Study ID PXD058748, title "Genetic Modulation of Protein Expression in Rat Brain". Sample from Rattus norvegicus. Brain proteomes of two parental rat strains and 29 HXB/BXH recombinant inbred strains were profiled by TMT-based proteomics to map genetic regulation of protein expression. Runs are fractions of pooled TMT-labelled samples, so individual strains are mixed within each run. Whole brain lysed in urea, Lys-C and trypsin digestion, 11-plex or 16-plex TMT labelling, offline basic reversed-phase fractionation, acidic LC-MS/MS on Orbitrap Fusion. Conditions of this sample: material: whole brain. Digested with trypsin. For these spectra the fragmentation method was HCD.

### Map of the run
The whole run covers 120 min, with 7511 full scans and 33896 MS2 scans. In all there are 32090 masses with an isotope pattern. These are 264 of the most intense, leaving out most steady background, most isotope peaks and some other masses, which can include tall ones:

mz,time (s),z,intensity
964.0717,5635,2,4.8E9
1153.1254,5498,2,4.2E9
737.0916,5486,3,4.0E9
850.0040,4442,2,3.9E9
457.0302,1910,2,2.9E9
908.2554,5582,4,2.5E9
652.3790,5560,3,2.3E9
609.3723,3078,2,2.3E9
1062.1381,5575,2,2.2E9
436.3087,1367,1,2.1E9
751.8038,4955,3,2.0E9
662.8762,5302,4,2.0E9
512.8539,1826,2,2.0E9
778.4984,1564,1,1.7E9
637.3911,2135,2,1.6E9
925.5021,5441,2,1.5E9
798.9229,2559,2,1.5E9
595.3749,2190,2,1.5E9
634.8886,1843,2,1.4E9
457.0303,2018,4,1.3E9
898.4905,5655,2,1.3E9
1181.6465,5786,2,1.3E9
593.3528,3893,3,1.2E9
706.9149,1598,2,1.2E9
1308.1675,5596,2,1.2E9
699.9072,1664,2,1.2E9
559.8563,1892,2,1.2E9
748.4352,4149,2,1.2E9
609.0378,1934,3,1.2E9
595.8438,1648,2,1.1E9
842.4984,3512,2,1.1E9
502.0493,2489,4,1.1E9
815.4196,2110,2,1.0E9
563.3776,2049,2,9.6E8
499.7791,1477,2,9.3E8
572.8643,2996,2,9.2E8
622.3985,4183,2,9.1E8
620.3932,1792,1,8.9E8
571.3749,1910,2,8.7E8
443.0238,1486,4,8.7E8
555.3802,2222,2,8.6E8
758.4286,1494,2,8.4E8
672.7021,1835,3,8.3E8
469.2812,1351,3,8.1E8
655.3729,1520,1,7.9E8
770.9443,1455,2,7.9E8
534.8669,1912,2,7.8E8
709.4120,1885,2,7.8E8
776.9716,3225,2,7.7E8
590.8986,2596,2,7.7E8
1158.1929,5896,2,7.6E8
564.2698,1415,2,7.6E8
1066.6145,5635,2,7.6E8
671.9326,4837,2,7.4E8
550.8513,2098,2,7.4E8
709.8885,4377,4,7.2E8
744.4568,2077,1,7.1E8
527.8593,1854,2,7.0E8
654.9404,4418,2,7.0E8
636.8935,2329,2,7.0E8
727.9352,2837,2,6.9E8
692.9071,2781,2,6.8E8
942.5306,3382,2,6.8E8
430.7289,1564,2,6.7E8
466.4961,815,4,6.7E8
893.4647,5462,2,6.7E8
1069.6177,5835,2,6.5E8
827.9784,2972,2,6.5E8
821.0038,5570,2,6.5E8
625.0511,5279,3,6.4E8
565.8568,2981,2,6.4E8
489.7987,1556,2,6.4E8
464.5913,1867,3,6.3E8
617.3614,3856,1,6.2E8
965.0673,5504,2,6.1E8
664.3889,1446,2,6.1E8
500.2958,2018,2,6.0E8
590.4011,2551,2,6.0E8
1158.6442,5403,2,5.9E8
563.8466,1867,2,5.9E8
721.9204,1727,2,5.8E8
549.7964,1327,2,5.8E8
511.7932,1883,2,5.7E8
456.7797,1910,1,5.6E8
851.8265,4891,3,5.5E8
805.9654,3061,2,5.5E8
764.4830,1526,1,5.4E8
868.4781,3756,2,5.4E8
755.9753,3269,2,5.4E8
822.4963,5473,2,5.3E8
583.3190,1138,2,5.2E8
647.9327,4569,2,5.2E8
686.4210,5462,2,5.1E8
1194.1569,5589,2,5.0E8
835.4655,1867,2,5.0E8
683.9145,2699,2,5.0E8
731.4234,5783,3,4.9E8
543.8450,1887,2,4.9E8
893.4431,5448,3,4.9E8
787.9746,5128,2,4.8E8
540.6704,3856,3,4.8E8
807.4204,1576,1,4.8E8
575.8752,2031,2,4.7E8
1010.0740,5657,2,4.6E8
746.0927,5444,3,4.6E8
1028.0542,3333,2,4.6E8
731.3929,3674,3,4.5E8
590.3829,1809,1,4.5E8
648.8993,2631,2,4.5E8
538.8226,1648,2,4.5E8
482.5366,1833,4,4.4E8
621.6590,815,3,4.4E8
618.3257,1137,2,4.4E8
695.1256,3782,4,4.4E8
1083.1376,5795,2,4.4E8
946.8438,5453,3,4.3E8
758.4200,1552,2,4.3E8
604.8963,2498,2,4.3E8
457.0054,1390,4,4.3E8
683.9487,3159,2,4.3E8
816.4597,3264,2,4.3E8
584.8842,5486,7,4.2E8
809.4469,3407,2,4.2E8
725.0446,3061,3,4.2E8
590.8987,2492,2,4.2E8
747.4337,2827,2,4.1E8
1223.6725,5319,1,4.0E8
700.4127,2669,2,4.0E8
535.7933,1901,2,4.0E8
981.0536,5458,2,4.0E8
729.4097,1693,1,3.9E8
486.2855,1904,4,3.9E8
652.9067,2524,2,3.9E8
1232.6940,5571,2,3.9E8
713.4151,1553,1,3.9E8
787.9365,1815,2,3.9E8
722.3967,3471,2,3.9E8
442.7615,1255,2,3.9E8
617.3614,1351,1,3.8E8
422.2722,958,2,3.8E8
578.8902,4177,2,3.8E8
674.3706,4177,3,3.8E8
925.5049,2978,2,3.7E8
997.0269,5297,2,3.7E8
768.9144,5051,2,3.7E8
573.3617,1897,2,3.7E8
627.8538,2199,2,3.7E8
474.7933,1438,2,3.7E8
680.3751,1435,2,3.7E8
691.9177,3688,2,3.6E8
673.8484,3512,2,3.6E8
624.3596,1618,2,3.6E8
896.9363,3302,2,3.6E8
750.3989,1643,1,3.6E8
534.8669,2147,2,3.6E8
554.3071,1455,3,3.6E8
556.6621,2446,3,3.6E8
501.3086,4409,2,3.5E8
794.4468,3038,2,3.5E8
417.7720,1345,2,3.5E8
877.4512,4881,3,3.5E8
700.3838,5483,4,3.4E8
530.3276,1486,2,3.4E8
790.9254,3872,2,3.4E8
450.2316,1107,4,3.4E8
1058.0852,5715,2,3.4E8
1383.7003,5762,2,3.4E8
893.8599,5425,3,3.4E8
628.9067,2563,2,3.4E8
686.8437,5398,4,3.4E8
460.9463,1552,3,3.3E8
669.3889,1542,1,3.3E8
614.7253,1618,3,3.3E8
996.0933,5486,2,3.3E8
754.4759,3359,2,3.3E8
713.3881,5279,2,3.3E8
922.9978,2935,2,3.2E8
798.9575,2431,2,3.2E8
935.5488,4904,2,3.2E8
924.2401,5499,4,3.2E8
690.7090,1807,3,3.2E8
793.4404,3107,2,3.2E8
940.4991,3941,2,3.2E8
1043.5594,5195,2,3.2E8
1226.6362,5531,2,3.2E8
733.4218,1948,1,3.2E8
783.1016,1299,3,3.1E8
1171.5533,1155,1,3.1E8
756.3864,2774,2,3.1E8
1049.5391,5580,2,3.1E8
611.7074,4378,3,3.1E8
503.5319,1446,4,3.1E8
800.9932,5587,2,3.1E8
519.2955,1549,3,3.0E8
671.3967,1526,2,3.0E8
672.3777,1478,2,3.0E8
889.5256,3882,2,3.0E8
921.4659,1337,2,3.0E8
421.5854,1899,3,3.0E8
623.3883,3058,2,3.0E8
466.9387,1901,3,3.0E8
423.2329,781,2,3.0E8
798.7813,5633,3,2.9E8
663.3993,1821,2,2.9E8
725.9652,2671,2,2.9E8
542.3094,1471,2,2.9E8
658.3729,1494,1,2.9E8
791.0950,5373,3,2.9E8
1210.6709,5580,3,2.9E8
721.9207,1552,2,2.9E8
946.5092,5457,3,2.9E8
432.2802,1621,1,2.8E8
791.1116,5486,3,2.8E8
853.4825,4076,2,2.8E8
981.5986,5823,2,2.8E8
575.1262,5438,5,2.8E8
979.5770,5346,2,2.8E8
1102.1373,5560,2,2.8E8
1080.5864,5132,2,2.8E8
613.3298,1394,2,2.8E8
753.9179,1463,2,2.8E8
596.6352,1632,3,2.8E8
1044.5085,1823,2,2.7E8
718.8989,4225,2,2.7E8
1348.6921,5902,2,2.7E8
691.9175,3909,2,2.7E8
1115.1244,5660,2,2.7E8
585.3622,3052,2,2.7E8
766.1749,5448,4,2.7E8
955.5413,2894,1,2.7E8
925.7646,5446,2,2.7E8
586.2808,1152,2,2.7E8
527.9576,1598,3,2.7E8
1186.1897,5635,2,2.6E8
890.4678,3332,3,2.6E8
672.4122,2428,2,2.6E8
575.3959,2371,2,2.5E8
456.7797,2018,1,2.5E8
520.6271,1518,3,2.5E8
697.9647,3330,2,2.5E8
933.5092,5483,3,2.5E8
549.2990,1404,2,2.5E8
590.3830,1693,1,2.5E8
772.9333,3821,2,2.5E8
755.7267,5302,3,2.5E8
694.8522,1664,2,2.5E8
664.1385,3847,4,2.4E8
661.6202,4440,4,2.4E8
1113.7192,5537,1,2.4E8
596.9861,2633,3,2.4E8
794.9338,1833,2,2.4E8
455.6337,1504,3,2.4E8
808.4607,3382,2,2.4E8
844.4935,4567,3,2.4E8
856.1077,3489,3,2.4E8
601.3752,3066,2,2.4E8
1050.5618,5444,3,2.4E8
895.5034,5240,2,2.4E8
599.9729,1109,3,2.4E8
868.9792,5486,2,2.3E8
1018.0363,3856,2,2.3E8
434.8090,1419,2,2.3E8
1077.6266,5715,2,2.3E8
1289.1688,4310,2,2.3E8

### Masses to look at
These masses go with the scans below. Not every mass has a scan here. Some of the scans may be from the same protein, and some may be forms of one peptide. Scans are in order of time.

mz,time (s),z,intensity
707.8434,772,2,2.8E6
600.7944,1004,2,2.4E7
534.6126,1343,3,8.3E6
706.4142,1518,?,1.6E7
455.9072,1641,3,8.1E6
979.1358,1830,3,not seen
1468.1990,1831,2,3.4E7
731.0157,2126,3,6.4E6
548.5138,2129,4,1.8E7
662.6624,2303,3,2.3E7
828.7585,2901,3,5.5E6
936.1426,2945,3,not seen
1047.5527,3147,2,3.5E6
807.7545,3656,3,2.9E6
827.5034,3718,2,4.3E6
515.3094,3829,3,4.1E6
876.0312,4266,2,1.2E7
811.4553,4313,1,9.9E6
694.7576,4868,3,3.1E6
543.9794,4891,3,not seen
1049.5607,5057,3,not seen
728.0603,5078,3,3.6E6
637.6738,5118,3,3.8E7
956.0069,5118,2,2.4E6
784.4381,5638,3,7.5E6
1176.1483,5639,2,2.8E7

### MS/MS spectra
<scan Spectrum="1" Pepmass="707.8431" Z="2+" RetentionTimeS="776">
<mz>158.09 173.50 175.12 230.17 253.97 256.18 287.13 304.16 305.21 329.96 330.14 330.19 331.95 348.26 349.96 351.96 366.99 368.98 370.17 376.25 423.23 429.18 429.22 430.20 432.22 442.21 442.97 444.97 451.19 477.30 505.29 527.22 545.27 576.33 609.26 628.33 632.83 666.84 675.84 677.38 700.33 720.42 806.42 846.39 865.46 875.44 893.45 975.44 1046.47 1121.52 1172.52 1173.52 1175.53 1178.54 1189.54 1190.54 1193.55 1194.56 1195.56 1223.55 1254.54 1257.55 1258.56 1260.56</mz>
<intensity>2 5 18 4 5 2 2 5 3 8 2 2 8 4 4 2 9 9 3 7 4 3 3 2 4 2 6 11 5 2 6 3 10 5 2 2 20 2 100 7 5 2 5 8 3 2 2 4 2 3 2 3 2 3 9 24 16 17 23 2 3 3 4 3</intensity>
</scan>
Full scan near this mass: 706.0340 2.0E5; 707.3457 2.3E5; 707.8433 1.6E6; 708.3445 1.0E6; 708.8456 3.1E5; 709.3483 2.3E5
Annotated peaks: y1 +R at 175.12, y2 +E at 304.16, y3 +M[Oxidation] at 451.19, y5 +SA at 609.26, b1 +[TMTpro]-A at 376.25, b2 +E at 505.29, b3 +A at 576.33, b4 +T at 677.38, b5 +E at 806.42, b6 +S at 893.45, y1-17 at 158.09, y2-17 at 287.13, y5-64 at 545.27, y8-64 at 846.39, y9-64 at 975.44, b6-18 at 875.44, a1 at 348.26, a2 at 477.30, a6 at 865.46, precursor-64^2+ at 675.84, tag ion at 305.21
Ranked matches:
- [TMTpro]-AEATESAM[Oxidation]ER - 99%
Source protein: Heterogeneous nuclear ribonucleoproteins A2/B1 (Hnrnpa2b1, A0ABK0KZ59)

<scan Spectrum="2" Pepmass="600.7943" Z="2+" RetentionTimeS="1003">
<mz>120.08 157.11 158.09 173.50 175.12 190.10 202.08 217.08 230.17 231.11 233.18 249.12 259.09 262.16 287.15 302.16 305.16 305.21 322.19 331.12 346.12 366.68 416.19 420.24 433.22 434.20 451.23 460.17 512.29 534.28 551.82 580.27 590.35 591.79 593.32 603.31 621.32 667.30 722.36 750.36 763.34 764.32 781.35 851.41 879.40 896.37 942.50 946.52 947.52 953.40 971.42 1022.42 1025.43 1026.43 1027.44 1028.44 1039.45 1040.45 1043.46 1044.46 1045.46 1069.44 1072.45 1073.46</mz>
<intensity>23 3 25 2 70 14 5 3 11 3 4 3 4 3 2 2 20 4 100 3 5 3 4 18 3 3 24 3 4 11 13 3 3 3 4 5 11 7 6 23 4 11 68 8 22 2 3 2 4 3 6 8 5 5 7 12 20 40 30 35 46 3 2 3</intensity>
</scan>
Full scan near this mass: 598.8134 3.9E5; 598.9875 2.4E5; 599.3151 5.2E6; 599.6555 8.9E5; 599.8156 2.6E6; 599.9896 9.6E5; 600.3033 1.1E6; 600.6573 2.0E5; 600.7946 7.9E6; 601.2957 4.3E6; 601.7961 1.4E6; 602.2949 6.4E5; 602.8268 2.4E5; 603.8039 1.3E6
Annotated peaks: y1 +R at 175.12, y2 +F at 322.19, y3 +E at 451.23, y4 +E at 580.27, y5 +S at 667.30, y6 +N at 781.35, b1 +[TMTpro]-D at 420.24, b2 +N at 534.28, b3 +S at 621.32, b4 +E at 750.36, b5 +E at 879.40, y1-18 at 157.11, y1-17 at 158.09, y2-17 at 305.16, y3-18 at 433.22, y3-17 at 434.20, y6-18 at 763.34, y6-17 at 764.32, b3-18 at 603.31, a3 at 593.32, a4 at 722.36, a5 at 851.41, precursor-18^2+ at 591.79, internal NS at 202.08, internal SE at 217.08, internal EE at 259.09, internal NSE at 331.12, internal SEE at 346.12, internal NSEE at 460.17, F immonium at 120.08, tag ion at 305.21
Ranked matches:
- [TMTpro]-DNSEEFR - 99%
Source protein: Ataxin 2-like (Atxn2l, A0A0G2JYE0)

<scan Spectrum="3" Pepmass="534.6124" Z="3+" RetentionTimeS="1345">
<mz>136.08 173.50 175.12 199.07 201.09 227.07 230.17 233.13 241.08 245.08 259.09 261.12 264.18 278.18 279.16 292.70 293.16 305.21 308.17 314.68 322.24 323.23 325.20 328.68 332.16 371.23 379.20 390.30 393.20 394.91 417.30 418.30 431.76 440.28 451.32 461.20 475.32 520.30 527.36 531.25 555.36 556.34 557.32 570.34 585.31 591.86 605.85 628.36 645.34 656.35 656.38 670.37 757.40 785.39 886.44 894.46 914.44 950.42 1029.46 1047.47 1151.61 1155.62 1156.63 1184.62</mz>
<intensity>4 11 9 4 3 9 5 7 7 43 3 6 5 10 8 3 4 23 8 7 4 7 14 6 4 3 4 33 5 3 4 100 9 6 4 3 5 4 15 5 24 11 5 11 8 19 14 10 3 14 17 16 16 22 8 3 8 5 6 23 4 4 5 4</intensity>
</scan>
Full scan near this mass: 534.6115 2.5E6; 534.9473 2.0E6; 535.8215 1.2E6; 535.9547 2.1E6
Annotated peaks: y8 at 950.42, y9 +P at 1047.47, b1 +[TMTpro]-L at 418.30, b2 +H at 555.36, b2^2+ at 278.18, b5^2+ +PAR at 440.28, b7^2+ +PY at 570.34, b8^2+ +A at 605.85, b9^2+ +E at 670.37, y2-18 at 245.08, y9-18 at 1029.46, b5-17^2+ at 431.76, a1 at 390.30, a2 at 527.36, internal AE at 201.09, internal PY-28 at 233.13, internal EE-18 at 241.08, internal EE at 259.09, internal PY at 261.12, internal PAR at 325.20, internal PYA at 332.16, internal PYAE at 461.20, internal PARPY at 585.31, internal PARPYA at 656.35, Y immonium at 136.08, tag ion at 305.21
Ranked matches:
- [TMTpro]-LHPARPYAEED - 99%
Source protein: Leucine zipper protein 1 (Luzp1, G3V7L9)

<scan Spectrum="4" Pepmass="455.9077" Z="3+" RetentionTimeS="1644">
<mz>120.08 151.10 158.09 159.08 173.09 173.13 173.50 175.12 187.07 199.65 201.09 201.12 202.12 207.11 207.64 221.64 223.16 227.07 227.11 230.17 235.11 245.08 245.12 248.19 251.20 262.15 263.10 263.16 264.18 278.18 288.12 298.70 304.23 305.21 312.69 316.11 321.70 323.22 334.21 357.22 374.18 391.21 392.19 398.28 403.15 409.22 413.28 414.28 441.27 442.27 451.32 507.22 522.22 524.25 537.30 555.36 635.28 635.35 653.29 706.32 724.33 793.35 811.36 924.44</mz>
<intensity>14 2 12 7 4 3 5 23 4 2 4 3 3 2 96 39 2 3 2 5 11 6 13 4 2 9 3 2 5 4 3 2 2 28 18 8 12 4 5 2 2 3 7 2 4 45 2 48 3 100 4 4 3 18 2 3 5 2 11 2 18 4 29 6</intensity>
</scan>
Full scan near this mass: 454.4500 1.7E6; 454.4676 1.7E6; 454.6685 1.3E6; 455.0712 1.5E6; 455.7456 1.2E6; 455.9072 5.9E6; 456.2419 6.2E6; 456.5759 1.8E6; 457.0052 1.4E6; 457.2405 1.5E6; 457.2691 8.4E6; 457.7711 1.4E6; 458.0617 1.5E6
Annotated peaks: y1 +R at 175.12, y2 +S at 262.15, y3 +F at 409.22, y4 +D at 524.25, y5 +E at 653.29, y6 +A at 724.33, y7 +S at 811.36, y8 +L at 924.44, b1 +[TMTpro]-H at 442.27, b1^2+ at 221.64, b2 +L at 555.36, b2^2+ at 278.18, b3^2+ +S at 321.70, b4^2+ +A at 357.22, y1-17 at 158.09, y2-17 at 245.12, y3-18 at 391.21, y3-17 at 392.19, y4-17 at 507.22, y5-18 at 635.28, y6-18 at 706.32, y7-18 at 793.35, b3-18^2+ at 312.69, a1 at 414.28, internal SA at 159.08, internal AE-28 at 173.09, internal LS-28 at 173.13, internal AE at 201.09, internal LS at 201.12, internal FS-28 at 207.11, internal ED-18 at 227.07, internal FS at 235.11, internal ED at 245.08, internal DF at 263.10, internal SAE at 288.12, internal AED at 316.11, internal SAED at 403.15, F immonium at 120.08, tag ion at 305.21
Ranked matches:
- [TMTpro]-HLSAEDFSR - 99%
Source protein: Dematin actin binding protein (Dmtn, A0A8I6AT61)

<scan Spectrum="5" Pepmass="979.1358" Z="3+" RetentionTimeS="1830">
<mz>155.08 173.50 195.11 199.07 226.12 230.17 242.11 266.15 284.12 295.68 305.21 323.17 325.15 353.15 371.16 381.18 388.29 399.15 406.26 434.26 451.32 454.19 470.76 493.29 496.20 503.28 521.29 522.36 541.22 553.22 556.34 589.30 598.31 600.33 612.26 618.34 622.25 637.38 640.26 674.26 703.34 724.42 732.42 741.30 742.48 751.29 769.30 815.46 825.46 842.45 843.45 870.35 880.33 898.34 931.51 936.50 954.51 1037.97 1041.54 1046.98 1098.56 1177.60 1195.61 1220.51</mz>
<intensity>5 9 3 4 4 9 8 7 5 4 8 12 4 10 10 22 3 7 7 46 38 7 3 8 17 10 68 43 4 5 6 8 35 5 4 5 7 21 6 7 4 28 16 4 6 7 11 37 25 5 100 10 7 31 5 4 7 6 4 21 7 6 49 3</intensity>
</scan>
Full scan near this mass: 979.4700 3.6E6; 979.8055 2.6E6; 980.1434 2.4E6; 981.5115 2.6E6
Annotated peaks: y1 +K[TMTpro] at 451.32, y2 +A at 522.36, y3 +D at 637.38, y4 +S at 724.42, y5 +T at 825.46, y6 +E at 954.51, y7 +S at 1041.54, y8 +G at 1098.56, y9 +P at 1195.61, y9^2+ at 598.31, y18^2+ at 1046.98, b1 +[TMTpro]-E at 434.26, b2 +S at 521.29, b3 +P at 618.34, b5 +PQ at 843.45, y6-18 at 936.50, y9-18 at 1177.60, y9-18^2+ at 589.30, y18-18^2+ at 1037.97, b2-18 at 503.28, b3-18 at 600.33, a1 at 406.26, a2 at 493.29, a5 at 815.46, internal PG at 155.08, internal PP at 195.11, internal PQ at 226.12, internal PGS at 242.11, internal PPA at 266.15, internal PAD at 284.12, internal PPQ at 323.17, internal EPGS at 371.16, internal PPAD at 381.18, internal PADD at 399.15, internal PPADD at 496.20, internal PPADDG at 553.22, tag ion at 305.21
Ranked matches:
- [TMTpro]-ESPPQPPADDGSEEPGSETSDAK[TMTpro] - 99%
Source protein: Isoform Tau-C of Microtubule-associated protein tau (Mapt, P19332-3) (or a close relative)

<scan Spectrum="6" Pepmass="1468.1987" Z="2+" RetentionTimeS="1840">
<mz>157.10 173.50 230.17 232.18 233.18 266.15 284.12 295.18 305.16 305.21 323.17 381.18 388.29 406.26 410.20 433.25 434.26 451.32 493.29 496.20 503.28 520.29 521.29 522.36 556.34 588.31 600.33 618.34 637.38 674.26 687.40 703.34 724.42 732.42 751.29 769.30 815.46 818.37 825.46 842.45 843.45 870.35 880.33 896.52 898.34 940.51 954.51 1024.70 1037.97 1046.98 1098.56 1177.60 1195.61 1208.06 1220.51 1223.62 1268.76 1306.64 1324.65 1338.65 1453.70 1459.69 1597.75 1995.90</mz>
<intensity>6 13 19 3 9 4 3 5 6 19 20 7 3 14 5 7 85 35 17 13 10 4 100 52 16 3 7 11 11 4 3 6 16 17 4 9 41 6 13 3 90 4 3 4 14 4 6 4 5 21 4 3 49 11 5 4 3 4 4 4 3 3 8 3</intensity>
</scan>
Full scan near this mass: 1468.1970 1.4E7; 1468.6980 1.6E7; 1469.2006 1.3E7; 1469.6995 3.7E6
Same neutral mass as scan 5, at another charge and at about the same time. The peaks in common include that scan's y2, y3, y4, y5, y6, y8, y9 and y18^2+.
Annotated peaks: y1 +K[TMTpro] at 451.32, y2 +A at 522.36, y3 +D at 637.38, y4 +S at 724.42, y5 +T at 825.46, y6 +E at 954.51, y8 +GS at 1098.56, y9 +P at 1195.61, y10 +E at 1324.65, y11 +E at 1453.70, y13 +GS at 1597.75, y17 at 1995.90, y18^2+ +P at 1046.98, y21^2+ +PPQ at 1208.06, b1 +[TMTpro]-E at 434.26, b2 +S at 521.29, b3 +P at 618.34, b5 +PQ at 843.45, b6 +P at 940.51, b9 +PAD at 1223.62, b10 +D at 1338.65, y9-18 at 1177.60, y10-18 at 1306.64, y18-18^2+ at 1037.97, b2-18 at 503.28, b3-18 at 600.33, a1 at 406.26, a2 at 493.29, a5 at 815.46, precursor-17^2+ at 1459.69, internal PPA at 266.15, internal PAD at 284.12, internal PPQ at 323.17, internal PPAD at 381.18, internal SPPQ at 410.20, internal PPADD at 496.20, internal PPQPPA at 588.31, tag ion at 305.21
Ranked matches:
- [TMTpro]-ESPPQPPADDGSEEPGSETSDAK[TMTpro] - 99%
Source protein: Isoform Tau-C of Microtubule-associated protein tau (Mapt, P19332-3) (or a close relative)

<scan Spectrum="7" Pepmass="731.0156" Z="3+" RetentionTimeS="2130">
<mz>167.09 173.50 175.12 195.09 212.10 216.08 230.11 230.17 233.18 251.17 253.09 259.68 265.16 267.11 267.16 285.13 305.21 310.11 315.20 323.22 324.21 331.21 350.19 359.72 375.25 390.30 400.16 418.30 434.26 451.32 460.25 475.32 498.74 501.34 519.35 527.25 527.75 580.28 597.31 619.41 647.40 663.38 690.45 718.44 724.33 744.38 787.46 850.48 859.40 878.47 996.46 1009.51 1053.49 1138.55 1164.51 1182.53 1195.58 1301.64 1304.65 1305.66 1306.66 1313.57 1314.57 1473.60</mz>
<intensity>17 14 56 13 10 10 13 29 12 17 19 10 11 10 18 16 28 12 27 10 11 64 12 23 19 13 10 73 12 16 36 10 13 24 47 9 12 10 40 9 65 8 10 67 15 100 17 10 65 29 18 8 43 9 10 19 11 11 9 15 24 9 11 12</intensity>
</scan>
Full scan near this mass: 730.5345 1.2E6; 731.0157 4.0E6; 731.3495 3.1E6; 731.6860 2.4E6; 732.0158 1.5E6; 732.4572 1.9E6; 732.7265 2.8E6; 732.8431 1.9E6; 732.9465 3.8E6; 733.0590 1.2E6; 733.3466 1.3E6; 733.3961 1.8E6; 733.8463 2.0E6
Annotated peaks: y1 +R at 175.12, y3 +GV at 331.21, y4 +E at 460.25, y5 +H at 597.31, y6 +F at 744.38, y7 +D at 859.40, y8 +H at 996.46, y8^2+ at 498.74, y9 +G at 1053.49, y9^2+ at 527.25, y10 +E at 1182.53, y11 +M at 1313.57, y12 +C[Carbamidomethyl] at 1473.60, b1 +[TMTpro]-L at 418.30, b2 +T at 519.35, b3 +Q at 647.40, b4 +A at 718.44, b5 +C[Carbamidomethyl] at 878.47, b6 +M at 1009.51, b7 +E at 1138.55, b8 +G at 1195.58, b10^2+ +HD at 724.33, y5-17 at 580.28, y10-18 at 1164.51, b2-18 at 501.34, a1 at 390.30, a3 at 619.41, a4 at 690.45, a5 at 850.48, internal GH-28 at 167.09, internal GH at 195.09, internal TQ-18 at 212.10, internal TQ at 230.11, internal HD at 253.09, internal HE at 267.11, internal FH at 285.13, internal GHD at 310.11, internal HDF at 400.16, tag ion at 305.21, y11 M+1 at 1314.57
Ranked matches:
- [TMTpro]-LTQAC[Carbamidomethyl]MEGHDFHEGVR - 99%
Source protein: 3-hydroxyisobutyryl-CoA hydrolase, mitochondrial (Hibch, Q5XIE6)

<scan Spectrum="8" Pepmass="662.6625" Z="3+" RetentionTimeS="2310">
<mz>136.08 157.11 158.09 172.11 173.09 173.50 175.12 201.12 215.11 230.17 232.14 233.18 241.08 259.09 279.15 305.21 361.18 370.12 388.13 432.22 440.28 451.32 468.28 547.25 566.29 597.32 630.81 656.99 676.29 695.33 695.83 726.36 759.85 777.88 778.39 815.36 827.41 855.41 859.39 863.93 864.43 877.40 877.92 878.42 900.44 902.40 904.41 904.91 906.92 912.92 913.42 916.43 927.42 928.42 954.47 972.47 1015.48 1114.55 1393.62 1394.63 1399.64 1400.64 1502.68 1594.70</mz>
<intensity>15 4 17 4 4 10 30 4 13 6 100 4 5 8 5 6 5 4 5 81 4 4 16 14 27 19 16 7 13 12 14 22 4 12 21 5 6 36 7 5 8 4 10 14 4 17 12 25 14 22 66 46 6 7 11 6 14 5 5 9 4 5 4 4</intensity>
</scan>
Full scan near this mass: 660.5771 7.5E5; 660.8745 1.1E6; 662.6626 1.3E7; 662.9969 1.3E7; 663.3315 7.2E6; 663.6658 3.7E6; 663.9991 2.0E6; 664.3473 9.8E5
Annotated peaks: y1 +R at 175.12, y2 +G at 232.14, y3 +E at 361.18, y4 +A at 432.22, y5 +D at 547.25, y6 +E at 676.29, y10^2+ at 566.29, y11^2+ +E at 630.81, y12^2+ +E at 695.33, y13^2+ +E at 759.85, b1 +[TMTpro]-Y at 468.28, b2 +E at 597.32, b3 +E at 726.36, b4 +E at 855.41, b5 +V at 954.47, b10^2+ at 777.88, b12^2+ +AE at 877.92, y1-18 at 157.11, y1-17 at 158.09, y2-17 at 215.11, y7-17 at 815.36, y8-17 at 902.40, y9-17 at 1015.48, y10-17 at 1114.55, a1 at 440.28, a4 at 827.41, precursor-17^3+ at 656.99, internal LS at 201.12, internal EE-18 at 241.08, internal EE at 259.09, internal EEE-18 at 370.12, internal EEE at 388.13, Y immonium at 136.08, tag ion at 305.21, y12^2+ M+1 at 695.83, b10^2+ M+1 at 778.39, b12^2+ M+1 at 878.42
Ranked matches:
- [TMTpro]-YEEEVLSREDAEGR - 99%
Source protein: Neurofilament light polypeptide (Nefl, P19527)

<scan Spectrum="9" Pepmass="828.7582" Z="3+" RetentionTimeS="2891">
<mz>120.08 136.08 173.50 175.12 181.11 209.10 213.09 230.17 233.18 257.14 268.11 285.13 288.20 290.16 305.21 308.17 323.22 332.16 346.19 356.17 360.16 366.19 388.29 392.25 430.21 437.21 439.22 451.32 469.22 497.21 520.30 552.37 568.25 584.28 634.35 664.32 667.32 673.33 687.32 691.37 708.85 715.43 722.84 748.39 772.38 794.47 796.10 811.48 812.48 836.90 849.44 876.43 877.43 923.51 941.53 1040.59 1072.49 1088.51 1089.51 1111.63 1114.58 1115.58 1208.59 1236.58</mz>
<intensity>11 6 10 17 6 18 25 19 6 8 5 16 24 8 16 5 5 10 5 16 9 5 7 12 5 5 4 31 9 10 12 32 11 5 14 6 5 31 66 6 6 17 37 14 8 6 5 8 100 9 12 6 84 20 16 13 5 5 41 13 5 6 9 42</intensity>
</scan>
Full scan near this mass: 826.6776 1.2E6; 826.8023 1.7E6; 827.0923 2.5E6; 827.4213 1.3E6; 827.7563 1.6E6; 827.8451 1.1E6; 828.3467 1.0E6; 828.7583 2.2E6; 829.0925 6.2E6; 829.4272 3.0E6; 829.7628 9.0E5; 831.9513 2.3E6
Annotated peaks: y1 +K[TMTpro] at 451.32, y2 +T at 552.37, y3 +Y at 715.43, y4 +P at 812.48, y5 +E at 941.53, y6 +V at 1040.59, y7 +A at 1111.63, b1 +[TMTpro]-S at 392.25, b2 +Q at 520.30, b3 +N at 634.35, b4 +G at 691.37, b5 +G at 748.39, b6 +E at 877.43, b8 +PD at 1089.51, b9 +F at 1236.58, b10^2+ +H at 687.32, b11^2+ +A at 722.84, b12^2+ +V at 772.38, b13^2+ +E at 836.90, y4-18 at 794.47, y5-18 at 923.51, b8-17 at 1072.49, a6 at 849.44, a9 at 1208.59, internal HA-28 at 181.11, internal HA at 209.10, internal PD at 213.09, internal FH-28 at 257.14, internal FH at 285.13, internal HAV at 308.17, internal FHA at 356.17, internal PDF at 360.16, internal HAVE at 437.21, internal PDFH at 497.21, internal PDFHA at 568.25, internal PDFHAV at 667.32, F immonium at 120.08, Y immonium at 136.08, tag ion at 305.21
Ranked matches:
- [TMTpro]-SQNGGEPDFHAVEPYTK[TMTpro] - 99%
Source protein: Signal transducer and activator of transcription 1 (Stat1, A0A0G2JX93)

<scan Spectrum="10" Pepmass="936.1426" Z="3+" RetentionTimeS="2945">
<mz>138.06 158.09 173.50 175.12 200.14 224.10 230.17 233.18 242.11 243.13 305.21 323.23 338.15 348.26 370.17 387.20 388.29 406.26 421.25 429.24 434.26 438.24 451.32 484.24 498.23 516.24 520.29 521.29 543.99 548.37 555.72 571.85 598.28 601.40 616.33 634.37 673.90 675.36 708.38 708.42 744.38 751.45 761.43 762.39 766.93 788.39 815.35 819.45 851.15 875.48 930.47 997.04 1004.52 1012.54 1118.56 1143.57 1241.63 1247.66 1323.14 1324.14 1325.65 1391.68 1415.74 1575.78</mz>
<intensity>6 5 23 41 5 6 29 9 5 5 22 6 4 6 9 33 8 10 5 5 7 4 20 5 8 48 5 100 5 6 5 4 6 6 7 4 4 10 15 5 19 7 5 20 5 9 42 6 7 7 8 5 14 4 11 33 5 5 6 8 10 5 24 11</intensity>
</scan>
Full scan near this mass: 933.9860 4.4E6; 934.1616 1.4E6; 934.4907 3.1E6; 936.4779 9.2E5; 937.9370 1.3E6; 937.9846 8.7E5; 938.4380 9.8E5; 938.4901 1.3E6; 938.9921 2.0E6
Annotated peaks: y1 +R at 175.12, y3 +PD at 387.20, y4 +E at 516.24, y7 +PSD at 815.35, y8 +K[TMTpro] at 1247.66, y10 +PA at 1415.74, y10^2+ at 708.38, y11 +C[Carbamidomethyl] at 1575.78, y11^2+ at 788.39, y18^2+ at 1143.57, b1 +[TMTpro]-T at 406.26, b2 +D at 521.29, b4 +PG at 675.36, b5 +S at 762.39, b6 +I at 875.48, b7 +E at 1004.52, b8 +N at 1118.56, b10 +LC[Carbamidomethyl] at 1391.68, y1-17 at 158.09, y3-17 at 370.17, y4-18 at 498.23, b5-18 at 744.38, precursor-17^3+ at 930.47, internal PGS-18 at 224.10, internal PGS at 242.11, internal IE at 243.13, internal PGSIE at 484.24, internal PGSIEN at 598.28, internal PAK[TMTpro] at 601.40, internal C[Carbamidomethyl]PAK[TMTpro] at 761.43, tag ion at 305.21
Ranked matches:
- [TMTpro]-TDPGSIENLC[Carbamidomethyl]PAK[TMTpro]PSDEPDR - 99%
Source protein: Inositol hexakisphosphate and diphosphoinositol-pentakisphosphate kinase 1 (Ppip5k1, P0C644)

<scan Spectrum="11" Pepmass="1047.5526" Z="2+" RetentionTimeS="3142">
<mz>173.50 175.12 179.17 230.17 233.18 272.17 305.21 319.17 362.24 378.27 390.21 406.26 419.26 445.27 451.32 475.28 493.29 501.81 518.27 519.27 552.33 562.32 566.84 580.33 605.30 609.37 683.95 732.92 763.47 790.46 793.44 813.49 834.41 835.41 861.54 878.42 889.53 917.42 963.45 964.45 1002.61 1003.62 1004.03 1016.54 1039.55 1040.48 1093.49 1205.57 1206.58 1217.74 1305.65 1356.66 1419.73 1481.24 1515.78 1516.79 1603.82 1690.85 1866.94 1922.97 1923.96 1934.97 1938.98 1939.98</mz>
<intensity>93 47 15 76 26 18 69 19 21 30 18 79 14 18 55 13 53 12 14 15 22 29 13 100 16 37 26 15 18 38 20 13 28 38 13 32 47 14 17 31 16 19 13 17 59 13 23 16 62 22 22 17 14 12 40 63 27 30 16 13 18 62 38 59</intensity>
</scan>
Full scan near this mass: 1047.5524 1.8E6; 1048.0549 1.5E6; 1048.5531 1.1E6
Annotated peaks: y1 +R at 175.12, y3 +GS at 319.17, y4 +A at 390.21, y5 +Q at 518.27, y6 +S at 605.30, y9 +ASA at 834.41, y10 +E at 963.45, y12 +LE at 1205.57, b1 +[TMTpro]-T at 406.26, b2 +S at 493.29, b3 +S at 580.33, b5 +PL at 790.46, b6 +V at 889.53, b7 +L at 1002.61, b2-18 at 475.28, b3-18 at 562.32, a1 at 378.27, a3 at 552.33, a6 at 861.54, tag ion at 305.21, b7 M+1 at 1003.62
Ranked matches:
- [TMTpro]-TSSPLVLEEASASQAGSR - 99%
Source protein: ATP-binding cassette sub-family F member 3 (Abcf3, Q66H39)

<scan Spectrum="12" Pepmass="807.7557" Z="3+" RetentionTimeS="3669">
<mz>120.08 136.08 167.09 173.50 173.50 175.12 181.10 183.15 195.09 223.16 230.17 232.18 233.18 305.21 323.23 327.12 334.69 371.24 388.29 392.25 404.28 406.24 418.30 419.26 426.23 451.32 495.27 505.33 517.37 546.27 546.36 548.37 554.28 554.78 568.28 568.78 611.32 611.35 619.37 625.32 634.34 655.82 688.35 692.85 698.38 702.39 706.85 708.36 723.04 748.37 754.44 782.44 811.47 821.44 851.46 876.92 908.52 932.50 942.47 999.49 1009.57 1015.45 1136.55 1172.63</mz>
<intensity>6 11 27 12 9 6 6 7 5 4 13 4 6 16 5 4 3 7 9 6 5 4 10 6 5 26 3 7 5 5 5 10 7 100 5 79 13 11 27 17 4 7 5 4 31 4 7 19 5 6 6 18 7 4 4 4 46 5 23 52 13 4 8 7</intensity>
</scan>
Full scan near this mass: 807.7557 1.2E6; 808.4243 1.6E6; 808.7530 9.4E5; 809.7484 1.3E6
Annotated peaks: y1 +K[TMTpro] at 451.32, y2 +C[Carbamidomethyl] at 611.35, y3 +S at 698.38, y4 +I at 811.47, y4^2+ at 406.24, y5 +P at 908.52, y6 +T at 1009.57, y7 +Y at 1172.63, b1 +[TMTpro]-S at 392.25, b2 +L at 505.33, b3 +N at 619.37, b4 +Y at 782.44, b5 +C[Carbamidomethyl] at 942.47, b6 +G at 999.49, b7 +H at 1136.55, b7^2+ at 568.78, b8^2+ +I at 625.32, b9^2+ +Y at 706.85, b10-18^2+ at 748.37, a4 at 754.44, internal GH-28 at 167.09, internal GH at 195.09, Y immonium at 136.08, tag ion at 305.21
Ranked matches:
- [TMTpro]-SLNYC[Carbamidomethyl]GHIYTPISC[Carbamidomethyl]K[TMTpro] - 99%
Source protein: Ubiquitin carboxyl-terminal hydrolase 7 (Usp7, A0A8I5ZZJ8)

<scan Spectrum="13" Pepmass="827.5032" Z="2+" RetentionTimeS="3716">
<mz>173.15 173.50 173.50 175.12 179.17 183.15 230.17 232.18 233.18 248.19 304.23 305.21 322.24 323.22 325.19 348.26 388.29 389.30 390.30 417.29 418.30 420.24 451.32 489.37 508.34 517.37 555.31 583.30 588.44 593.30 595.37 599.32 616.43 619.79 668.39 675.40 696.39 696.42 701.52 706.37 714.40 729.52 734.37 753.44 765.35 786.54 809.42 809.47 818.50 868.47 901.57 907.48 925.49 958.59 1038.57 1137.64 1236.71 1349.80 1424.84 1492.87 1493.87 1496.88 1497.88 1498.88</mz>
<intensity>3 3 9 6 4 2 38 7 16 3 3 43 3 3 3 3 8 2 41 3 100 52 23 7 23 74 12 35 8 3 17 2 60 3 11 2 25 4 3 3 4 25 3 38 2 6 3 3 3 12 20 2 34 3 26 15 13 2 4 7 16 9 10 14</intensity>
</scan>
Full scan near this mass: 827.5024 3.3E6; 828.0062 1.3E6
Annotated peaks: y1 +K[TMTpro] at 451.32, y2 +G at 508.34, y3 +S at 595.37, y4 +T at 696.42, y5 +G at 753.44, y6 +D at 868.47, y7 +G at 925.49, y8 +L at 1038.57, y9 +V at 1137.64, y10 +V at 1236.71, b1 +[TMTpro]-I at 418.30, b2 +V at 517.37, b3 +V at 616.43, b4 +L at 729.52, b5 +G at 786.54, b6 +D at 901.57, b7 +G at 958.59, y7-18 at 907.48, a1 at 390.30, a2 at 489.37, a3 at 588.44, a4 at 701.52, precursor-18^2+ at 818.50, tag ion at 305.21
Ranked matches:
- [TMTpro]-IVVLGDGTSGK[TMTpro] - 99%
Source protein: Ras-related protein Rab-28 (Rab28, P51158)

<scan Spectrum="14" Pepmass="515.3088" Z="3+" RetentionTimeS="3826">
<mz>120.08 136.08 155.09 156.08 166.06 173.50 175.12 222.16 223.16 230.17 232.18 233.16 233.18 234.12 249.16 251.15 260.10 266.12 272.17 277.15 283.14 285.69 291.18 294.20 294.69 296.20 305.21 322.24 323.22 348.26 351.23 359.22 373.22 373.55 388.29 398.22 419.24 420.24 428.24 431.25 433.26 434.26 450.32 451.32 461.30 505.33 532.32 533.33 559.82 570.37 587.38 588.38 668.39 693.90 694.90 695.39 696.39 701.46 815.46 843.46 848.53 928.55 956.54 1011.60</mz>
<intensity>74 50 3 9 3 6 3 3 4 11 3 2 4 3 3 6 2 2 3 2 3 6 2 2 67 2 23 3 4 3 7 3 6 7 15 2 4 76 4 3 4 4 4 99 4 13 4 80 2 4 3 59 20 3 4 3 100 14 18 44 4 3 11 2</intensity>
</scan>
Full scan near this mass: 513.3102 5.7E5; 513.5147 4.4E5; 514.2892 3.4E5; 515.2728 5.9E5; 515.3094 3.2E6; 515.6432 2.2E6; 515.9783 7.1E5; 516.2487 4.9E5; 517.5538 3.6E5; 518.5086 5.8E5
Annotated peaks: y1 +K[TMTpro] at 451.32, y2 +H at 588.38, y2^2+ at 294.69, y3 +L at 701.46, y3^2+ at 351.23, y4 +F at 848.53, y5 +Y at 1011.60, b1 +[TMTpro]-D at 420.24, b2 +I at 533.33, b3 +Y at 696.39, b4 +F at 843.46, b5 +L at 956.54, y2-18 at 570.37, a2 at 505.33, a3 at 668.39, a4 at 815.46, a5 at 928.55, internal LH-28 at 223.16, internal IY-28 at 249.16, internal LH at 251.15, internal IY at 277.15, internal FLH at 398.22, F immonium at 120.08, Y immonium at 136.08, tag ion at 305.21
Ranked matches:
- [TMTpro]-DIYFLHK[TMTpro] - 99%
Source protein: RasGEF domain family, member 1A (Rasgef1a, A0ABK0LHK1)

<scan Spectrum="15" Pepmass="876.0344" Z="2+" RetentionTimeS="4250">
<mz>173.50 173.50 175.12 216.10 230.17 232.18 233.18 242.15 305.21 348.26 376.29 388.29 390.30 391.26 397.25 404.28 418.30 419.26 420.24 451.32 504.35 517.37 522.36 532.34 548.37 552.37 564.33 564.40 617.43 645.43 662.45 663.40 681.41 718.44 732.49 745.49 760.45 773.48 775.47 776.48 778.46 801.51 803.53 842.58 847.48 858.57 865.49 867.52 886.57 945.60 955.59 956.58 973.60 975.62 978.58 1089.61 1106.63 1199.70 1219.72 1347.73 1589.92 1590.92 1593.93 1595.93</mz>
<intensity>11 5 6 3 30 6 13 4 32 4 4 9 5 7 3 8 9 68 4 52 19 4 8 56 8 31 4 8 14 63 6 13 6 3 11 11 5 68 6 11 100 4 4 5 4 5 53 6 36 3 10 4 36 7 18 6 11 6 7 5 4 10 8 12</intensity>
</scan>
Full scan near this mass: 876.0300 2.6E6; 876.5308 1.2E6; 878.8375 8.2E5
Annotated peaks: y1 +K[TMTpro] at 451.32, y2 +T at 552.37, y3 +E at 681.41, y4 +P at 778.46, y5 +S at 865.49, y6 +L at 978.58, y7 +Q at 1106.63, y8 +L at 1219.72, b1 +[TMTpro]-N at 419.26, b2 +L at 532.34, b3 +L at 645.43, b4 +Q at 773.48, b5 +L at 886.57, b6 +S at 973.60, b8 +PE at 1199.70, y3-18 at 663.40, y4-18 at 760.45, y5-18 at 847.48, y7-17 at 1089.61, b6-18 at 955.59, b6-17 at 956.58, a1 at 391.26, a2 at 504.35, a3 at 617.43, a4 at 745.49, a5 at 858.57, a6 at 945.60, precursor-17^2+ at 867.52, internal LQ at 242.15, tag ion at 305.21
Ranked matches:
- [TMTpro]-NLLQLSPETK[TMTpro] - 99%
Source protein: Ubiquitin conjugation factor E4 A (Ube4a, Q6P7A2)

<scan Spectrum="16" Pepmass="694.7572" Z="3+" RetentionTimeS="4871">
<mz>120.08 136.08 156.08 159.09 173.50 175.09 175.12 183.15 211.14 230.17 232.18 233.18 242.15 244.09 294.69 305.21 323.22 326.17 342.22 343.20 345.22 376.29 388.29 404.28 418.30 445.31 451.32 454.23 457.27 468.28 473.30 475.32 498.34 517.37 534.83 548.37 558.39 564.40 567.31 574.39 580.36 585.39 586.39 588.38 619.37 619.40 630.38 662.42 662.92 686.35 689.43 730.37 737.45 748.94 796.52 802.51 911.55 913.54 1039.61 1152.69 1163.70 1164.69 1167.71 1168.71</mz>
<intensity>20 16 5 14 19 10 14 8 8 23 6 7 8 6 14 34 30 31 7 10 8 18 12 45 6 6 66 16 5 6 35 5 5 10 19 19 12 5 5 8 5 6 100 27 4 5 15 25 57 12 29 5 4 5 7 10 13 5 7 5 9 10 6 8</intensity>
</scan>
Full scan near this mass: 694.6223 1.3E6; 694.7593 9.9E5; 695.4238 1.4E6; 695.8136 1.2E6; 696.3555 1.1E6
Annotated peaks: y1 +K[TMTpro] at 451.32, y2 +H at 588.38, y2^2+ at 294.69, y3 +T at 689.43, y3^2+ at 345.22, y4 +I at 802.51, y10^2+ at 748.94, b2 +[TMTpro]-PA at 473.30, b3 +L at 586.39, b5 +PL at 796.52, b6 +D at 911.55, b7 +Q at 1039.61, b8 +L at 1152.69, y5-17 at 913.54, y5-17^2+ at 457.27, a2 at 445.31, a3 at 558.39, internal PLD at 326.17, internal QIT at 343.20, internal PLDQ at 454.23, internal PLDQL at 567.31, tag ion at 305.21
Ranked matches:
- [TMTpro]-PALPLDQLQITHK[TMTpro] - 99%
Source protein: Activating signal cointegrator 1 complex subunit 2 (Ascc2, A0A8I6ANY1)

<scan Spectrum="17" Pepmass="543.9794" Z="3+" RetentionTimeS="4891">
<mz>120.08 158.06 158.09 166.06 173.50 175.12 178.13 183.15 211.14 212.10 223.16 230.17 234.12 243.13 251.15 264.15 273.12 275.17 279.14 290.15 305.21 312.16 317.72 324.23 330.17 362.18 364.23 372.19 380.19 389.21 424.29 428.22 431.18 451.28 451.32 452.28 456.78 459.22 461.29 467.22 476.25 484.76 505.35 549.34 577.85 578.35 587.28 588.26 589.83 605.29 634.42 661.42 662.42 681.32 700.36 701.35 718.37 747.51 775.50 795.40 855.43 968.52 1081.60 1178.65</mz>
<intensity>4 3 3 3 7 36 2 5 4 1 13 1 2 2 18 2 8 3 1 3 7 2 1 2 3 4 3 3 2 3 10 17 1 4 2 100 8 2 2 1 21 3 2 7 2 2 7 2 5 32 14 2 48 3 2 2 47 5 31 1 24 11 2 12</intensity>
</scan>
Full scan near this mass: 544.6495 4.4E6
Annotated peaks: y1 +R at 175.12, y2 +D at 290.15, y3 +V at 389.21, y4 +S at 476.25, y5 +E at 605.29, y6 +L at 718.37, y7 +H at 855.43, y7^2+ at 428.22, y8 +L at 968.52, y8^2+ at 484.76, y9 +I at 1081.60, y10 +P at 1178.65, y10^2+ at 589.83, b1 +[TMTpro]-F at 452.28, b2 +P at 549.34, b3 +I at 662.42, b4 +L at 775.50, b5^2+ +H at 456.78, b7^2+ +LE at 577.85, y1-17 at 158.09, y2-17 at 273.12, y3-17 at 372.19, y4-17 at 459.22, y5-18 at 587.28, y5-17 at 588.26, y6-18 at 700.36, y6-17 at 701.35, a1 at 424.29, a3 at 634.42, a4 at 747.51, internal PI-28 at 183.15, internal PI at 211.14, internal LH-28 at 223.16, internal LE at 243.13, internal LH at 251.15, internal LES-18 at 312.16, internal PIL at 324.23, internal LES at 330.17, internal HLE-18 at 362.18, internal ILH at 364.23, internal HLE at 380.19, internal ESVD at 431.18, internal PILH at 461.29, internal HLES at 467.22, F immonium at 120.08, tag ion at 305.21, b7^2+ M+1 at 578.35
Ranked matches:
- [TMTpro]-FPILHLESVDR - 99%
Source protein: Myosin-9 (Myh9, A0A8J8XU90)

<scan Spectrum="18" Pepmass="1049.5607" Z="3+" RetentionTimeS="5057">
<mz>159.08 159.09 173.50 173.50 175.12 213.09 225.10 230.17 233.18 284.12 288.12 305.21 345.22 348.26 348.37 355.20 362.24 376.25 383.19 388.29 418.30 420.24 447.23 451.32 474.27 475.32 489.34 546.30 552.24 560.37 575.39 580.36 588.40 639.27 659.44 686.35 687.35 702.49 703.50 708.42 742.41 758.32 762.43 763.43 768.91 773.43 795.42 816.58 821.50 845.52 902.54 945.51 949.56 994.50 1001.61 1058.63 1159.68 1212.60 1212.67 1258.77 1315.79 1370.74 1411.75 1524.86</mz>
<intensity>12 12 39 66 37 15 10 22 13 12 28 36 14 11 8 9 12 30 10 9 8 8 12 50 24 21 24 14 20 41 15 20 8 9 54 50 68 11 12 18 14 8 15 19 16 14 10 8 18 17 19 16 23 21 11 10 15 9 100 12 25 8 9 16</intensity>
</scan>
Annotated peaks: y1 +R at 175.12, y5 at 447.23, y6 +V at 546.30, y8 +QV at 773.43, y10 +TA at 945.51, y13 +PGL at 1212.67, y21^2+ at 994.50, b1 +[TMTpro]-A at 376.25, b2 +L at 489.34, b3 +A at 560.37, b4 +V at 659.44, b5 +W at 845.52, b6 +G at 902.54, b7 +V at 1001.61, b8 +G at 1058.63, b9 +T at 1159.68, a1 at 348.26, internal VGTP at 355.20, internal PGGPQD at 552.24, W immonium at 159.09, tag ion at 305.21
Ranked matches:
- [TMTpro]-ALAVWGVGTPGGPQDSHPGLTAQVVSAGGR - 99%
Source protein: tRNA (34-2'-O)-methyltransferase regulator WDR6 (Wdr6, Q5XFW6)

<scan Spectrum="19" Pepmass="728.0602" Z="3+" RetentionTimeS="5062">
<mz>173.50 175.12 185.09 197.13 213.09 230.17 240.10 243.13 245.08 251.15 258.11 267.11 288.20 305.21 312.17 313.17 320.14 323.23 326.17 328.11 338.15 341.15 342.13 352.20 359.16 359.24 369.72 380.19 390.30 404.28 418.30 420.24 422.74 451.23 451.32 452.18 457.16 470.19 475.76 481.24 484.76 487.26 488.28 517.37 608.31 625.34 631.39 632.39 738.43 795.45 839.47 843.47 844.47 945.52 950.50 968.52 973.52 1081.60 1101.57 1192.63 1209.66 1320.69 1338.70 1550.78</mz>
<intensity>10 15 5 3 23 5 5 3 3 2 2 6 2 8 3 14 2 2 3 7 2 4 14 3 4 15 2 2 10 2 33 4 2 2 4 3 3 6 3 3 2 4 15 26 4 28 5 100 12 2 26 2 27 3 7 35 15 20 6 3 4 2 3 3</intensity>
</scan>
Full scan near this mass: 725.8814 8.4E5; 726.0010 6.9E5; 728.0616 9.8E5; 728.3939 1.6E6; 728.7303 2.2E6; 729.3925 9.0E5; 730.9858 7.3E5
Annotated peaks: y1 +R at 175.12, y2 +L at 288.20, y3 +A at 359.24, y4 +E at 488.28, y5 +H at 625.34, y5^2+ at 313.17, y6 +L at 738.43, y6^2+ at 369.72, y7 +T at 839.47, y7^2+ at 420.24, y8 +E at 968.52, y8^2+ at 484.76, y9 +L at 1081.60, y10 +Q at 1209.66, y11 +E at 1338.70, y13 +PD at 1550.78, b1 +[TMTpro]-I at 418.30, b2 +V at 517.37, b3 +D at 632.39, b5 +PD at 844.47, b6 +E at 973.52, b7 +Q at 1101.57, y5-17 at 608.31, y8-18 at 950.50, y8-18^2+ at 475.76, y10-17 at 1192.63, y11-18 at 1320.69, a1 at 390.30, a6 at 945.52, internal DP-28 at 185.09, internal DP at 213.09, internal EQ-18 at 240.10, internal LE at 243.13, internal DE at 245.08, internal LH at 251.15, internal EQ at 258.11, internal HE at 267.11, internal HEA-18 at 320.14, internal DPD at 328.11, internal HEA at 338.15, internal PDE at 342.13, internal TLH at 352.20, internal LHE at 380.19, internal LHEA at 451.23, internal DPDE at 457.16, internal PDEQ at 470.19, internal ETLH at 481.24, tag ion at 305.21
Ranked matches:
- [TMTpro]-IVDPDEQLETLHEALR - 99%
Source protein: N-chimaerin (Chn1, P30337)

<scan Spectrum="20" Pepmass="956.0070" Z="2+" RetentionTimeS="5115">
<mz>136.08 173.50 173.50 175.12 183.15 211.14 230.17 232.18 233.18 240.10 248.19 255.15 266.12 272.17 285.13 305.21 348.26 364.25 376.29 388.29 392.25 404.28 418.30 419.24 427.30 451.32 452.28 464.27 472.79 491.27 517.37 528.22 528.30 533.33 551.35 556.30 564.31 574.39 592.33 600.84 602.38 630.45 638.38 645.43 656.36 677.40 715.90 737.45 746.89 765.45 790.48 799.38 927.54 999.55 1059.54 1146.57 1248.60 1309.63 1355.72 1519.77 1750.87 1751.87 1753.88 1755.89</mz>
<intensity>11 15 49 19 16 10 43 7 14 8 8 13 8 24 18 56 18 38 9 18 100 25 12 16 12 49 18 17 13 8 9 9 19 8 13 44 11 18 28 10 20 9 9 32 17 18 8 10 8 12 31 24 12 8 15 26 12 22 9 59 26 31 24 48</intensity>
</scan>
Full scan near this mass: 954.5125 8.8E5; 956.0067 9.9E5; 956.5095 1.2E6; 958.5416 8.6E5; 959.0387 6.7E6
Annotated peaks: y1 +R at 175.12, y2 +P at 272.17, y3 +F at 419.24, y4 +H at 556.30, y7 +GGE at 799.38, y9 +FI at 1059.54, y10 +S at 1146.57, y11 +Y at 1309.63, y13 +PI at 1519.77, b1 +[TMTpro]-S at 392.25, b3 +PI at 602.38, b4 +Y at 765.45, b6 +SF at 999.55, b10 at 1355.72, b11^2+ +H at 746.89, y2-17 at 255.15, a1 at 364.25, a3 at 574.39, a4 at 737.45, Y immonium at 136.08, tag ion at 305.21
Ranked matches:
- [TMTpro]-SPIYSFIGGEHFPR - 99%
Source protein: Tyrosine-protein phosphatase non-receptor type substrate 1 (Sirpa, P97710)

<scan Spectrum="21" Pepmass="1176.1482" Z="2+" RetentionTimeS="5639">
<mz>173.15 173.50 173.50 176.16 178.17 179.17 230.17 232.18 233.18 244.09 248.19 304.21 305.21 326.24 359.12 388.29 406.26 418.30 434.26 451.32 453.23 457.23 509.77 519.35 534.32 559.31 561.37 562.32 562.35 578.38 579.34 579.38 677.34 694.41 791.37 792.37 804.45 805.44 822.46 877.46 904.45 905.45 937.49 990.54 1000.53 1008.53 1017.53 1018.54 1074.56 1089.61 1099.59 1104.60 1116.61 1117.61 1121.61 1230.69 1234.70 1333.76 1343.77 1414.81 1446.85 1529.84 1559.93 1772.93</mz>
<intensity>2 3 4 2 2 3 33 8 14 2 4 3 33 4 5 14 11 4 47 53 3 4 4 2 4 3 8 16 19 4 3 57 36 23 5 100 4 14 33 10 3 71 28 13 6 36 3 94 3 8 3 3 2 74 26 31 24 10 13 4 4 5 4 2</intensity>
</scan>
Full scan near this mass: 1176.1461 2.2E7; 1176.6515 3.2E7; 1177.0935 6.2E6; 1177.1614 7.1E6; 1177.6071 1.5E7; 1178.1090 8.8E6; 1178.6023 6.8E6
Annotated peaks: y1 +K[TMTpro] at 451.32, y2 +Q at 579.38, y3 +D at 694.41, y4 +Q at 822.46, y5 +D at 937.49, y6 +A at 1008.53, y7 +L at 1121.61, y8 +L at 1234.70, y9 +V at 1333.76, y10 +L at 1446.85, y11 +L at 1559.93, b1 +[TMTpro]-E at 434.26, b2 +Q at 562.32, b3 +D at 677.34, b4 +D at 792.37, b5 +L at 905.45, b6 +L at 1018.54, b7 +V at 1117.61, b8 +L at 1230.69, b9 +L at 1343.77, b10 +A at 1414.81, b11 +D at 1529.84, b13 +QD at 1772.93, y2-18 at 561.37, y2-17 at 562.35, y4-18 at 804.45, y4-17 at 805.44, b6-18 at 1000.53, b7-18 at 1099.59, a1 at 406.26, a2 at 534.32, a5 at 877.46, a6 at 990.54, a7 at 1089.61, internal QD at 244.09, internal LLV at 326.24, internal QDD at 359.12, internal DDLL at 457.23, tag ion at 305.21
Ranked matches:
- [TMTpro]-EQDDLLVLLADQDQK[TMTpro] - 99%
Source protein: General vesicular transport factor p115 (Uso1, P41542)

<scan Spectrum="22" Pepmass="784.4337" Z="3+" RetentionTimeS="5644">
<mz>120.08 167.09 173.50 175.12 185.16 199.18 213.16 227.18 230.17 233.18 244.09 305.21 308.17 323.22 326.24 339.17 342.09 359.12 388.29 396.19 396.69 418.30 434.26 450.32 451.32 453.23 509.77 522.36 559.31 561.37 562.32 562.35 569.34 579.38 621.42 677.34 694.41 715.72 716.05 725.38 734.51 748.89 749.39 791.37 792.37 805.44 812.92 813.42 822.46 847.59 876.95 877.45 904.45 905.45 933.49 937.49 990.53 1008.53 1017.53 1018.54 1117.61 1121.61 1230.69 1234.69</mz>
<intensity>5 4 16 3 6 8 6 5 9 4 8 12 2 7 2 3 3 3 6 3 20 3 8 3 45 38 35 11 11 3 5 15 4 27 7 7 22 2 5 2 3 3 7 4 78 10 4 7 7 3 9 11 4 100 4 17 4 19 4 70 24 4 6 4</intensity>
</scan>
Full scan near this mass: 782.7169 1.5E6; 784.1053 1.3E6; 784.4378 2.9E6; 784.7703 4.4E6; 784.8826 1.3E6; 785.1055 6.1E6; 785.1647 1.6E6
Same neutral mass as scan 21, at another charge and at about the same time. Shared peaks include that scan's y1, y2, y3, y4, y5, y6, y7 and y8.
Annotated peaks: y1 +K[TMTpro] at 451.32, y2 +Q at 579.38, y3 +D at 694.41, y4 +Q at 822.46, y5 +D at 937.49, y6 +A at 1008.53, y7 +L at 1121.61, y8 +L at 1234.69, b1 +[TMTpro]-E at 434.26, b2 +Q at 562.32, b3 +D at 677.34, b4 +D at 792.37, b5 +L at 905.45, b6 +L at 1018.54, b7 +V at 1117.61, b8 +L at 1230.69, y2-18 at 561.37, y2-17 at 562.35, y4-17 at 805.44, internal LV-28 at 185.16, internal LL-28 at 199.18, internal LV at 213.16, internal LL at 227.18, internal QD at 244.09, internal LLV at 326.24, internal QDD at 359.12, tag ion at 305.21
Ranked matches:
- [TMTpro]-EQDDLLVLLADQDQK[TMTpro] - 99%
Source protein: General vesicular transport factor p115 (Uso1, P41542)

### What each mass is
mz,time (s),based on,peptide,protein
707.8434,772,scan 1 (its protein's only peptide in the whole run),[TMTpro]-AEATESAM[Oxidation]ER,Hnrnpa2b1 (rests on one peptide)
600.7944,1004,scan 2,[TMTpro]-DNSEEFR,Atxn2l
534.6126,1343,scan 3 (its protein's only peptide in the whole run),[TMTpro]-LHPARPYAEED,Luzp1 (rests on one peptide)
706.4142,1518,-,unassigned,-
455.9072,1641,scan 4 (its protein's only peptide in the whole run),[TMTpro]-HLSAEDFSR,Dmtn (rests on one peptide)
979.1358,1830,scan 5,[TMTpro]-ESPPQPPADDGSEEPGSETSDAK[TMTpro],Mapt (or a close relative)
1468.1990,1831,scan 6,[TMTpro]-ESPPQPPADDGSEEPGSETSDAK[TMTpro],Mapt (or a close relative)
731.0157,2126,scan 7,[TMTpro]-LTQAC[Carbamidomethyl]MEGHDFHEGVR,Hibch
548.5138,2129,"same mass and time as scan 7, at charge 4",[TMTpro]-LTQAC[Carbamidomethyl]MEGHDFHEGVR,Hibch
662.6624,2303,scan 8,[TMTpro]-YEEEVLSREDAEGR,Nefl
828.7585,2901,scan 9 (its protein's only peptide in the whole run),[TMTpro]-SQNGGEPDFHAVEPYTK[TMTpro],Stat1 (rests on one peptide)
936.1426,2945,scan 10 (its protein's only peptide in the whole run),[TMTpro]-TDPGSIENLC[Carbamidomethyl]PAK[TMTpro]PSDEPDR,Ppip5k1 (rests on one peptide)
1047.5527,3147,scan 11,[TMTpro]-TSSPLVLEEASASQAGSR,Abcf3
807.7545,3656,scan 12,[TMTpro]-SLNYC[Carbamidomethyl]GHIYTPISC[Carbamidomethyl]K[TMTpro],Usp7
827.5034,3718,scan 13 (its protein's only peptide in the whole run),[TMTpro]-IVVLGDGTSGK[TMTpro],Rab28 (rests on one peptide)
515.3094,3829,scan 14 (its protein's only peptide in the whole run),[TMTpro]-DIYFLHK[TMTpro],Rasgef1a (rests on one peptide)
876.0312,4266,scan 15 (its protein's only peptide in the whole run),[TMTpro]-NLLQLSPETK[TMTpro],Ube4a (rests on one peptide)
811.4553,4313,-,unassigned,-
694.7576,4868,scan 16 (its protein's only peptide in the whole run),[TMTpro]-PALPLDQLQITHK[TMTpro],Ascc2 (rests on one peptide)
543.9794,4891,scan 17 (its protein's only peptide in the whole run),[TMTpro]-FPILHLESVDR,Myh9 (rests on one peptide)
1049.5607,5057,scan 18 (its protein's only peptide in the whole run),[TMTpro]-ALAVWGVGTPGGPQDSHPGLTAQVVSAGGR,Wdr6 (rests on one peptide)
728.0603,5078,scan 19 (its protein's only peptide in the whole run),[TMTpro]-IVDPDEQLETLHEALR,Chn1 (rests on one peptide)
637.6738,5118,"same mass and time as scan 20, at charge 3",[TMTpro]-SPIYSFIGGEHFPR,Sirpa
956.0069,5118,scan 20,[TMTpro]-SPIYSFIGGEHFPR,Sirpa
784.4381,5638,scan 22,[TMTpro]-EQDDLLVLLADQDQK[TMTpro],Uso1
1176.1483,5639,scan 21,[TMTpro]-EQDDLLVLLADQDQK[TMTpro],Uso1